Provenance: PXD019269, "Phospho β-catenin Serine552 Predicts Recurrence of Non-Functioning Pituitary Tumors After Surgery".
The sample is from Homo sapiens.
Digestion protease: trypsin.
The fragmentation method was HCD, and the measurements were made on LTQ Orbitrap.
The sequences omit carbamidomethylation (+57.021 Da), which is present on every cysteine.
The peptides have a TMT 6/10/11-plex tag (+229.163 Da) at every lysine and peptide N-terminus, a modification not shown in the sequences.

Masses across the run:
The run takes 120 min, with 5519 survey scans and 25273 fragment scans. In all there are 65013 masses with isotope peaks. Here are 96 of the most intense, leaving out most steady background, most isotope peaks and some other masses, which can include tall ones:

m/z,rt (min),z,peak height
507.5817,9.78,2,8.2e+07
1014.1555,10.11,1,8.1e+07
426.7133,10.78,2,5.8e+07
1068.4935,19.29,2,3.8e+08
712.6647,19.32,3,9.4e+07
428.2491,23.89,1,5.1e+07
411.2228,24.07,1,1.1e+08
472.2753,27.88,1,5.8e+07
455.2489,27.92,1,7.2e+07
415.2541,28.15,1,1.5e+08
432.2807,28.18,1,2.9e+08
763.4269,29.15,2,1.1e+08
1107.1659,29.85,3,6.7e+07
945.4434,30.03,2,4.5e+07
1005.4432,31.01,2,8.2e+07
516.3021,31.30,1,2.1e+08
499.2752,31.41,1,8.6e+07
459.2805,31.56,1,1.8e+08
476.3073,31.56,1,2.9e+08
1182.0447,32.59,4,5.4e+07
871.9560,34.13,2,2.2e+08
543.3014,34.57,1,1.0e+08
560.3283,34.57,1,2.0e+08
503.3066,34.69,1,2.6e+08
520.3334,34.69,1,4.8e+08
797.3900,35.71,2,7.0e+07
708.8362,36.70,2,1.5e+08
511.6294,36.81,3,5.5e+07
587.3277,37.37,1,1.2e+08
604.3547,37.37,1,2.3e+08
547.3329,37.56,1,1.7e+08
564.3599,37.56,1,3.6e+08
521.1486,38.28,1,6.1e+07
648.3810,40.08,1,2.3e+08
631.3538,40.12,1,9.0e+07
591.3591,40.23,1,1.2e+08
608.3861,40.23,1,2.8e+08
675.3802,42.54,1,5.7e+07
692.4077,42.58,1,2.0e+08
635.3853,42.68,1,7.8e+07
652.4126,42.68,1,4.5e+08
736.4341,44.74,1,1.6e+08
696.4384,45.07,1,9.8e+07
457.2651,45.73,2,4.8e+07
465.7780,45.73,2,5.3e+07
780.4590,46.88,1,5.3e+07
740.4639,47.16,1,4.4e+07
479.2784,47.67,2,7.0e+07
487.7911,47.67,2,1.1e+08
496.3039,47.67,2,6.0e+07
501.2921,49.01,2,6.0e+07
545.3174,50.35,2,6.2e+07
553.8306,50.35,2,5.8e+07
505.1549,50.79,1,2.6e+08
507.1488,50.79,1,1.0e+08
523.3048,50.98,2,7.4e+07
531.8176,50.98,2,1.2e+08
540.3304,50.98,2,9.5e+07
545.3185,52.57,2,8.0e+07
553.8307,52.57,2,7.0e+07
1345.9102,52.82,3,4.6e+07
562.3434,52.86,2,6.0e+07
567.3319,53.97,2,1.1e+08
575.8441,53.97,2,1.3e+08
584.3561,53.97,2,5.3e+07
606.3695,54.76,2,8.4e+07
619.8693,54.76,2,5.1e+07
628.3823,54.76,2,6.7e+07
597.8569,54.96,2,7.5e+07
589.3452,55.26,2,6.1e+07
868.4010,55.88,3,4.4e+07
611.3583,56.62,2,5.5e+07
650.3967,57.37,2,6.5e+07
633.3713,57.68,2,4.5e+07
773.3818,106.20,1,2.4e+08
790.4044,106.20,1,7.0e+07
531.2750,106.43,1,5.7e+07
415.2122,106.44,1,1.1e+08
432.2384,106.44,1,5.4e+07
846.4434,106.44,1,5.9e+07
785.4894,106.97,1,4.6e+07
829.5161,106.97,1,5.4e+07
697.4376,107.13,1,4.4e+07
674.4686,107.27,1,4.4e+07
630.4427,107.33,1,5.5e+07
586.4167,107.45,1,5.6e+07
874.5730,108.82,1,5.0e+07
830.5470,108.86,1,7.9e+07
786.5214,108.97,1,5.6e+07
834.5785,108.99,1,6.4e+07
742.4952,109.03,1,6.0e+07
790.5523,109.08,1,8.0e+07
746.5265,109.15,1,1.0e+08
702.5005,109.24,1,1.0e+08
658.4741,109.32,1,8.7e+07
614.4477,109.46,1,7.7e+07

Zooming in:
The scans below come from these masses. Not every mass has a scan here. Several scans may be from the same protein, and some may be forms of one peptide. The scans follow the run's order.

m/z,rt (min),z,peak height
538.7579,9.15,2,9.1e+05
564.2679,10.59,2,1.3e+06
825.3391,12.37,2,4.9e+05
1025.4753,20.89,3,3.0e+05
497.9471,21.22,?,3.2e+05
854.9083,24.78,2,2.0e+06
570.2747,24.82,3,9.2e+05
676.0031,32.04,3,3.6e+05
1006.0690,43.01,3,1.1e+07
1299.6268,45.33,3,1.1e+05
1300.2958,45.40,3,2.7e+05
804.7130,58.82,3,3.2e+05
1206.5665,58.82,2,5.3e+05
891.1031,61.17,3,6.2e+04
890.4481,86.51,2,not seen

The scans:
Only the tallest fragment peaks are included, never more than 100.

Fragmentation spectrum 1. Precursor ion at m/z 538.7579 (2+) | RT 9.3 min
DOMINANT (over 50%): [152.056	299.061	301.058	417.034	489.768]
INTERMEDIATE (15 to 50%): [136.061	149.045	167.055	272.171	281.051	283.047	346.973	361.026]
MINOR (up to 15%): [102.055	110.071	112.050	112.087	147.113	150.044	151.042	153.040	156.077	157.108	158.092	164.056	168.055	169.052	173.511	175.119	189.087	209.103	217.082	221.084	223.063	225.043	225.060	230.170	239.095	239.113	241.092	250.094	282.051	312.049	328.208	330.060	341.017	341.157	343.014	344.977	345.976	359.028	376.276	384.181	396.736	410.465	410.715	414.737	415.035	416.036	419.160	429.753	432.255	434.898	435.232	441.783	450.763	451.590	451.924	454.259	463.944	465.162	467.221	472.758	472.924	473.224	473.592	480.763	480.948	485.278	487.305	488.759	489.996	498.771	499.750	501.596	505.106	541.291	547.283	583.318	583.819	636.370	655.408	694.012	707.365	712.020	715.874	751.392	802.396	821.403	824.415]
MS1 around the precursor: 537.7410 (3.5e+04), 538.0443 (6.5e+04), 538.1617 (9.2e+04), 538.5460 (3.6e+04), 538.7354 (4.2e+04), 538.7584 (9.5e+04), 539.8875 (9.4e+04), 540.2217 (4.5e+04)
Fragment assignments:
175.119: y1 +R
272.171: y2 +P
454.259: b2 +SH
541.291: b3 +S
157.108: y1-H2O
158.092: y1-NH3
707.365: b5-H3PO4
489.768: parent-H3PO4(2+)
110.071: H immonium
112.087: R-NH3 immonium
230.170: intact tag
Call: SHSPS[+79.9663]PR (very likely, 85%); alternatively something unlisted (long shot, 15%)
From: Zinc finger protein 638 (ZNF638, Q14966)

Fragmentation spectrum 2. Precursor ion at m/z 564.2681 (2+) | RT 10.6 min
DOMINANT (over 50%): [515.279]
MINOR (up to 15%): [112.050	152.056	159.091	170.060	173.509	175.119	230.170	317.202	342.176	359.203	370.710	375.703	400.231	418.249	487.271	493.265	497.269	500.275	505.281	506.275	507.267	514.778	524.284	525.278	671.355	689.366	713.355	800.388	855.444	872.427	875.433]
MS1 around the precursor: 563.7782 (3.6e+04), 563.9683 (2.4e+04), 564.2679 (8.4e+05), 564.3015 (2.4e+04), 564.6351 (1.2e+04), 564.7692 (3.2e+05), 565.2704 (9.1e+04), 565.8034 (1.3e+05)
Fragment assignments:
175.119: y1 +R
359.203: y3 +PS
317.202: b1 +S
418.249: b2 +T
505.281: b3 +S
342.176: y3-NH3
525.278: y5-H3PO4
713.355: y7-H3PO4
487.271: b3-H2O
671.355: b5-H3PO4
855.444: b7-H3PO4
515.279: parent-H3PO4(2+)
230.170: intact tag
Call: STSPS[+79.9663]PSR (near certain, 98%)
From: U2 snRNP-associated SURP motif-containing protein (U2SURP, O15042) (or a close relative)

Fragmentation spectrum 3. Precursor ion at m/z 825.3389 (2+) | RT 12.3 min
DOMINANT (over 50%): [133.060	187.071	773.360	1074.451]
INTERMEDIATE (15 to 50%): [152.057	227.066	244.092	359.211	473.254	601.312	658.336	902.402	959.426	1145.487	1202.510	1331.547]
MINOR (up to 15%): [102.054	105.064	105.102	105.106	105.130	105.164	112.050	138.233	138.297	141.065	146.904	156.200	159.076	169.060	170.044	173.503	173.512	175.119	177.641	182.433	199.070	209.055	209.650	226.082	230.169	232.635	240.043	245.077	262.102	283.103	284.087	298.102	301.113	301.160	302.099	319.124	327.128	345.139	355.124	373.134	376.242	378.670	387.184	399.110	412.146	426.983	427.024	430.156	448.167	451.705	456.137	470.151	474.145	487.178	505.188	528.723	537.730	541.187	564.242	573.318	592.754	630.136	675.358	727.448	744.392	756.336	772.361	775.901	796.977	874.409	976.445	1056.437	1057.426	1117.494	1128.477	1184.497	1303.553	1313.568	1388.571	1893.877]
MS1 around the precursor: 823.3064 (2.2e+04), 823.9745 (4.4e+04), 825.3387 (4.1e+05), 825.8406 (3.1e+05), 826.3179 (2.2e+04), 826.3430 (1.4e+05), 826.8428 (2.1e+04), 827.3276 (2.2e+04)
Fragment assignments:
133.060: y1 +N
262.102: y2 +E
319.124: y3 +G
448.167: y4 +E
505.188: y5 +G
359.211: b1 +E
473.254: b2 +N
601.312: b3 +Q
658.336: b4 +G
773.360: b5 +D
902.402: b6 +E
959.426: b7 +G
1074.451: b8 +D
1145.487: b9 +A
1202.510: b10 +G
1331.547: b11 +E
1388.571: b12 +G
244.092: y2-H2O
245.077: y2-NH3
301.113: y3-H2O
302.099: y3-NH3
430.156: y4-H2O
487.178: y5-H2O
756.336: b5-NH3
1056.437: b8-H2O
1057.426: b8-NH3
1184.497: b10-H2O
573.318: a3
874.409: a6
1117.494: a9
1303.553: a11
159.076: int(EG-CO)
169.060: int(EG-H2O)
187.071: int(EG)
373.134: int(EGDA)
102.054: E immonium
230.169: intact tag
Call: ENQGDEGDAGEGEN (near certain, 99%)
From: 14-3-3 protein beta/alpha (YWHAB, P31946)

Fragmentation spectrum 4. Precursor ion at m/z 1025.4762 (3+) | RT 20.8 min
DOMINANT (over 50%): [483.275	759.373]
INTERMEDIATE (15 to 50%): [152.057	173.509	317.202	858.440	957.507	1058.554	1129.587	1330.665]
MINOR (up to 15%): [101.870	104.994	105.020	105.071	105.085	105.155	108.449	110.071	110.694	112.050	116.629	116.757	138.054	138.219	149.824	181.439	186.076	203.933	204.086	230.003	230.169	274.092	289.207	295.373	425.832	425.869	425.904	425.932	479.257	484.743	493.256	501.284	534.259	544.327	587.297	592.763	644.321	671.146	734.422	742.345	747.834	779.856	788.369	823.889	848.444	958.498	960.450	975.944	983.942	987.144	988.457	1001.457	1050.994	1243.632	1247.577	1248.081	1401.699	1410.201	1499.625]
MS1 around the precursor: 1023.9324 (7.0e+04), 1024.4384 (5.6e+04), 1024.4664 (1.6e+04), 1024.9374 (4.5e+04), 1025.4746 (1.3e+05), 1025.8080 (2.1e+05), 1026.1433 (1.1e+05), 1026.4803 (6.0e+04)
Fragment assignments:
534.259: y5
759.373: y7 +PQ
858.440: y8 +V
957.507: y9 +V
479.257: y9(2+)
1058.554: y10 +T
1129.587: y11 +A
1243.632: y12 +N
1330.665: y13 +S
1401.699: y14 +A
1247.577: y25(2+)
317.202: b1 +S
592.763: b9(2+)
742.345: y7-NH3
483.275: b3-H3PO4
848.444: b7-H3PO4
493.256: b8-H3PO4(2+)
587.297: b10-H3PO4(2+)
788.369: b14-H3PO4(2+)
823.889: b15-H3PO4(2+)
289.207: a1
110.071: H immonium
230.169: intact tag
1248.081: y25(2+) isotope
Call: SPS[+79.9663]PGPNHTSNSSNASNATVVPQNSSAR (very likely, 90%)
From: WW domain-containing adapter protein with coiled-coil (WAC, Q9BTA9)

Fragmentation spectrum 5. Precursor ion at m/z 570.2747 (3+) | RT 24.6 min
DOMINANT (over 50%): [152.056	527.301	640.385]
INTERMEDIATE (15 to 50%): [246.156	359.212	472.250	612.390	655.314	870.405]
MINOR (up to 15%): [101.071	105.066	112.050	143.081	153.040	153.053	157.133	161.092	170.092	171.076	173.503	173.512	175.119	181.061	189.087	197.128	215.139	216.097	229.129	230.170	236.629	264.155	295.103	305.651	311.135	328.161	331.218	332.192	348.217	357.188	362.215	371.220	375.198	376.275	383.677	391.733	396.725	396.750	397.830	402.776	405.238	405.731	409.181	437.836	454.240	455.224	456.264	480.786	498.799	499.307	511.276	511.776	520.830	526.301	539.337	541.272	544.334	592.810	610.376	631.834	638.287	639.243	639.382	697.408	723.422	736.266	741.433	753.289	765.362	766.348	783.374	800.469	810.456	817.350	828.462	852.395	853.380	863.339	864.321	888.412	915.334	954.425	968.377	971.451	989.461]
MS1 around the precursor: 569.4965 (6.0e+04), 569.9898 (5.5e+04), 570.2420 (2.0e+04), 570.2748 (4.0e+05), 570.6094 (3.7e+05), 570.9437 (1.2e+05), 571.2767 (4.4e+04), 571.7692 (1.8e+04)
Fragment assignments:
175.119: y1 +R
246.156: y2 +A
375.198: y3 +E
472.250: y4 +P
236.629: y4(2+)
639.243: y5 +S[+79.9663]
753.289: y6 +N
968.377: y8 +SQ
359.212: b1 +E
456.264: b2 +P
527.301: b3 +A
640.385: b4 +I
741.433: b5 +T
828.462: b6 +S
229.129: y2-NH3
357.188: y3-H2O
454.240: y4-H2O
455.224: y4-NH3
541.272: y5-H3PO4
655.314: y6-H3PO4
736.266: y6-NH3
328.161: y6-H3PO4(2+)
783.374: y7-H3PO4
863.339: y7-H2O
864.321: y7-NH3
870.405: y8-H3PO4
971.451: y9-H3PO4
723.422: b5-H2O
810.456: b6-H2O
331.218: a1
499.307: a3
612.390: a4
800.469: a6
161.092: int(TS-CO)
171.076: int(TS-H2O)
189.087: int(TS)
197.128: int(IT-H2O)
215.139: int(IT)
216.097: int(SQ)
101.071: Q immonium
230.170: intact tag
Call: EPAITSQNS[+79.9663]PEAR (near certain, 99%)
From: Transcription elongation factor A protein 1 (TCEA1, P23193)

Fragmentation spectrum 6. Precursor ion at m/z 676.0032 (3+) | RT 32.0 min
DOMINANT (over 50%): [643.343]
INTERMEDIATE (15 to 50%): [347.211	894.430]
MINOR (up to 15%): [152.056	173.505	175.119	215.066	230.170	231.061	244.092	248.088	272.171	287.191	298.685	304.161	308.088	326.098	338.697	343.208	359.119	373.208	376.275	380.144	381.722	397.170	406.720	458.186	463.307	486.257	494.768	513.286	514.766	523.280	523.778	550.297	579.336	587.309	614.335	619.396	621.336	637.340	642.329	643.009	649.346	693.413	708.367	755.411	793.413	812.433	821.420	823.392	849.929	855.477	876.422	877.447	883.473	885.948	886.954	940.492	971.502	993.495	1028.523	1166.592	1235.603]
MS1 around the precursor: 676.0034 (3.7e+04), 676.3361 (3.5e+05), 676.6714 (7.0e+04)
Fragment assignments:
175.119: y1 +R
272.171: y2 +P
343.208: y3 +A
298.685: y5(2+) +PR
693.413: y6 +P
347.211: y6(2+)
287.191: b1 +G
513.286: b3 +PE
642.329: b4 +E
755.411: b5 +L
812.433: b6 +G
883.473: b7 +A
940.492: b8 +G
1166.592: b10 +PE
579.336: y5-NH3
338.697: y6-NH3(2+)
381.722: y7-H3PO4(2+)
494.768: y9-H3PO4(2+)
523.280: y10-H3PO4(2+)
587.309: y12-H3PO4(2+)
708.367: y14-H3PO4(2+)
821.420: y16-H3PO4(2+)
1235.603: b11-H3PO4
793.413: b14-H3PO4(2+)
614.335: a4
855.477: a7
643.343: parent-H3PO4(3+)
230.170: intact tag
523.778: y10-H3PO4(2+) isotope
Call: GPEELGAGPES[+79.9663]PPRAPR (near certain, 99%)
From: BEN domain-containing protein 5 (BEND5, Q7L4P6)

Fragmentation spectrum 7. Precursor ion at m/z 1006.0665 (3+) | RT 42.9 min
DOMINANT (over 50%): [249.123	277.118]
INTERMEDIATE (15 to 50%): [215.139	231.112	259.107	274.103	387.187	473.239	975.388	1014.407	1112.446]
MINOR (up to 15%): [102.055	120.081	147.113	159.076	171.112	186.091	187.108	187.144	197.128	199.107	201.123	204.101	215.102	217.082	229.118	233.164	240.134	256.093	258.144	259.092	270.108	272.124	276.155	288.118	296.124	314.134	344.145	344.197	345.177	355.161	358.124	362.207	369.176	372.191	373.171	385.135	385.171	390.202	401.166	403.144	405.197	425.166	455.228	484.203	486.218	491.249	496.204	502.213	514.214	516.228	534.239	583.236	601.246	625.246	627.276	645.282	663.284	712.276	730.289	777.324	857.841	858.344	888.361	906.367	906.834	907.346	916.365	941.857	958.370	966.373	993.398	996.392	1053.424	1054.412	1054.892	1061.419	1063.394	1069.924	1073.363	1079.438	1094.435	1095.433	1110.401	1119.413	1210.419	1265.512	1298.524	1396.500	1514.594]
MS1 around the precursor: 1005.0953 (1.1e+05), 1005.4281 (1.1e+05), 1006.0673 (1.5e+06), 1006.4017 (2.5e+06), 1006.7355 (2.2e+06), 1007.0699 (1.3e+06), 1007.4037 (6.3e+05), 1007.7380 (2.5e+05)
Fragment assignments: none
Call: no peptide assigned

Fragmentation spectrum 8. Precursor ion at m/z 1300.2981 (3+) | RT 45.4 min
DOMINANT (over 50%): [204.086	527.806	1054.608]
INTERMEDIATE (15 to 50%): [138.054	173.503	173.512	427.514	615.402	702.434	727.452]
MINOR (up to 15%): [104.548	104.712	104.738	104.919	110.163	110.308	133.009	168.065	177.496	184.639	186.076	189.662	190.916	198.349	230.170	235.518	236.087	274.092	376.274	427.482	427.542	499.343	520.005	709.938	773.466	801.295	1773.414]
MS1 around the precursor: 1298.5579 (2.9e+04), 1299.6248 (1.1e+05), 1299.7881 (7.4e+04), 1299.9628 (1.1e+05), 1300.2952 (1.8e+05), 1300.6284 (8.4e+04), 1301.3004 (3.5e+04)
Fragment assignments:
376.274: y1 +K
615.402: y4 +PAA
702.434: y5 +S
773.466: y6 +A
1054.608: y9 +PPS
527.806: y9(2+)
499.343: b3 +VGI
727.452: b5 +VE
230.170: intact tag
Call: VGIVEPSSATSGDSDDAAPSGSGTLSST[+79.9663]PPSASPAAK picked at isotope +2 (long shot, 10%); alternatively VGIVEPSSATSGDSDDAAPSGSGTLS[+79.9663]STPPSASPAAK picked at isotope +2 (long shot, 10%); alternatively VGIVEPSSATSGDSDDAAPSGSGTLSS[+79.9663]TPPSASPAAK picked at isotope +2 (long shot, 5%); alternatively VGIVEPSS[+79.9663]ATSGDSDDAAPSGSGTLSSTPPSASPAAK picked at isotope +2 (long shot, 5%); alternatively something unlisted (likely, 70%)
From: Phosphofurin acidic cluster sorting protein 2 (PACS2, Q86VP3), if the peptide is right

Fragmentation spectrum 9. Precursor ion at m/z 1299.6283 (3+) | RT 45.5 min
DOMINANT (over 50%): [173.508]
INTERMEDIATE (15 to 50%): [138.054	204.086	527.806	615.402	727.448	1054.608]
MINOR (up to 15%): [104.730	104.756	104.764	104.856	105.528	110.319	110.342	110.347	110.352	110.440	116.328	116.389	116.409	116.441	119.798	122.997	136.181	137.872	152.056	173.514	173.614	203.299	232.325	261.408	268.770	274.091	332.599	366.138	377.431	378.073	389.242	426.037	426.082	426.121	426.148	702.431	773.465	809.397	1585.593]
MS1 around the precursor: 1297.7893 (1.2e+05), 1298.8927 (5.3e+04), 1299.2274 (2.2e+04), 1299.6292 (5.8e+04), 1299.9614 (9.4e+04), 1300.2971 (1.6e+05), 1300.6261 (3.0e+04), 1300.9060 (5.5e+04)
Fragment assignments:
615.402: y4
702.431: y5 +S
773.465: y6 +A
1054.608: y9 +PPS
527.806: y9(2+)
727.448: b5
Call: VGIVEPSSATSGDSDDAAPSGSGTLS[+79.9663]STPPSASPAAK (long shot, 10%); alternatively VGIVEPSSATSGDSDDAAPSGSGTLSST[+79.9663]PPSASPAAK (long shot, 5%); alternatively VGIVEPSSATSGDSDDAAPSGSGTLSS[+79.9663]TPPSASPAAK (long shot, 5%); alternatively VGIVEPSSATSGDSDDAAPSGS[+79.9663]GTLSSTPPSASPAAK (long shot, 5%); alternatively something unlisted (likely, 75%)
From: Phosphofurin acidic cluster sorting protein 2 (PACS2, Q86VP3), if the peptide is right

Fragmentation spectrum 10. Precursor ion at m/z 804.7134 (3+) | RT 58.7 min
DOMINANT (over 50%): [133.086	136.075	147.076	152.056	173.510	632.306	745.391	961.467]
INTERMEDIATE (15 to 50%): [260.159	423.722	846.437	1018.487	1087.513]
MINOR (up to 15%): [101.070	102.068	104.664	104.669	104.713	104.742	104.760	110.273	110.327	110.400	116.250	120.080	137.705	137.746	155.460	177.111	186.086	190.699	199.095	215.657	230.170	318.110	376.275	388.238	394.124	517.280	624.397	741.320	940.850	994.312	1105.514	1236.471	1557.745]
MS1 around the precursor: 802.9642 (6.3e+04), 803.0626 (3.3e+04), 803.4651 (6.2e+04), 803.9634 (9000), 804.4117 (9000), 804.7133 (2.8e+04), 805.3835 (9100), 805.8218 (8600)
Fragment assignments:
147.076: y1 +Q
260.159: y2 +L
388.238: b2 +SA
517.280: b3 +E
632.306: b4 +D
745.391: b5 +L
846.437: b6 +T
961.467: b7 +D
1018.487: b8 +G
1105.514: b9 +S
1087.513: b9-H2O
186.086: int(NA)
394.124: int(YDD)
101.070: Q immonium
136.075: Y immonium
230.170: intact tag
Call: SAEDLTDGSYDDVLNAEQLQ (near certain, 99%)
From: Isoform 2 of Armadillo repeat-containing protein 10 (ARMC10, Q8N2F6-2) (or a close relative)

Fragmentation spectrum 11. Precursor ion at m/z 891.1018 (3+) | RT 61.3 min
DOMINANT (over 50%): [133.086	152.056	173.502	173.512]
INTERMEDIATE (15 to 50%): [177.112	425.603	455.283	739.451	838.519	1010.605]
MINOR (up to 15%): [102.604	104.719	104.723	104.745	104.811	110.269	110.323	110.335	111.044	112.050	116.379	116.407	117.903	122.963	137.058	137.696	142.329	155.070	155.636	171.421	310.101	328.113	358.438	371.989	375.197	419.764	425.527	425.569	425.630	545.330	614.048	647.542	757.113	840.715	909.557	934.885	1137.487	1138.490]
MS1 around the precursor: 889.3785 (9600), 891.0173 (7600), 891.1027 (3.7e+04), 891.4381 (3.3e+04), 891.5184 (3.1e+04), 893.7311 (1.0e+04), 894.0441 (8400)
Fragment assignments:
739.451: b5
838.519: b6 +V
909.557: b7 +A
1010.605: b8 +T
Call: LAEPVVATPALVAAAPTS[+79.9663]PDHS[+79.9663]PA (toss-up, 45%); alternatively LAEPVVATPALVAAAPT[+79.9663]SPDHS[+79.9663]PA (long shot, 10%); alternatively something unlisted (toss-up, 45%)
From: Voltage-dependent calcium channel beta subunit-associated regulatory protein (CBARP, Q8N350), if the peptide is right

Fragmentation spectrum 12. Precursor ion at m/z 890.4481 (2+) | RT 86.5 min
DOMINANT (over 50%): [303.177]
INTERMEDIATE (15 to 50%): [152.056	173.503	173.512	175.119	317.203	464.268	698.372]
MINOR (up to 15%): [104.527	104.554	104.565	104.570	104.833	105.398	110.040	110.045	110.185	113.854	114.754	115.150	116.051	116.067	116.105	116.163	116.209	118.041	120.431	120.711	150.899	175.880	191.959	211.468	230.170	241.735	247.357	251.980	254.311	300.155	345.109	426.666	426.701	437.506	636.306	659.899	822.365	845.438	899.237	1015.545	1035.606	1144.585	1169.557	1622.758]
Fragment assignments:
175.119: y1 +R
303.177: y3 +GA
636.306: y6 +AFD
822.365: y8 +GE
1169.557: y11 +SFL
317.203: b1 +S
464.268: b2 +F
698.372: b4 +FS
845.438: b5 +F
1015.545: b7 +LG
1144.585: b8 +E
300.155: int(LGE)
230.170: intact tag
Call: SFFSFLGEAFDGAR (near certain, 99%)
From: Serum amyloid A-1 protein (SAA1, P0DJI8) (or a close relative)

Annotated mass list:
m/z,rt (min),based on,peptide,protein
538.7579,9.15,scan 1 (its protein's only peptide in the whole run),SHSPS[+79.9663]PR,ZNF638 (rests on one peptide)
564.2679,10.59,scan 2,STSPS[+79.9663]PSR,U2SURP (or a close relative)
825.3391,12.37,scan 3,ENQGDEGDAGEGEN,YWHAB
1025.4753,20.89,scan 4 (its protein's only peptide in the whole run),SPS[+79.9663]PGPNHTSNSSNASNATVVPQNSSAR,WAC (rests on one peptide)
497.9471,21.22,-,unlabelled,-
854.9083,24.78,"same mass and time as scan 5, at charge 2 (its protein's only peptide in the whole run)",EPAITSQNS[+79.9663]PEAR,TCEA1 (rests on one peptide)
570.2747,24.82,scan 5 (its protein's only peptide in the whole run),EPAITSQNS[+79.9663]PEAR,TCEA1 (rests on one peptide)
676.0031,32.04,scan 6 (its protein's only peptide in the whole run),GPEELGAGPES[+79.9663]PPRAPR,BEND5 (rests on one peptide)
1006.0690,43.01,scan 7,unlabelled,-
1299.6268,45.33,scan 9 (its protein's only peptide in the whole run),VGIVEPSSATSGDSDDAAPSGSGTLS[+79.9663]STPPSASPAAK (only a guess),"PACS2, if the peptide is right (rests on one peptide)"
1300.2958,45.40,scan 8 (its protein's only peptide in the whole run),VGIVEPSSATSGDSDDAAPSGSGTLSST[+79.9663]PPSASPAAK picked at isotope +2 (only a guess),"PACS2, if the peptide is right (rests on one peptide)"
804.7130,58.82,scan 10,SAEDLTDGSYDDVLNAEQLQ,ARMC10 (or a close relative)
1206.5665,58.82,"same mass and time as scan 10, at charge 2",SAEDLTDGSYDDVLNAEQLQ,ARMC10 (or a close relative)
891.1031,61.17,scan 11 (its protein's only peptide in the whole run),LAEPVVATPALVAAAPTS[+79.9663]PDHS[+79.9663]PA (only a guess),"CBARP, if the peptide is right (rests on one peptide)"
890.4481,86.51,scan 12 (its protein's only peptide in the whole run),SFFSFLGEAFDGAR,SAA1 (or a close relative) (rests on one peptide)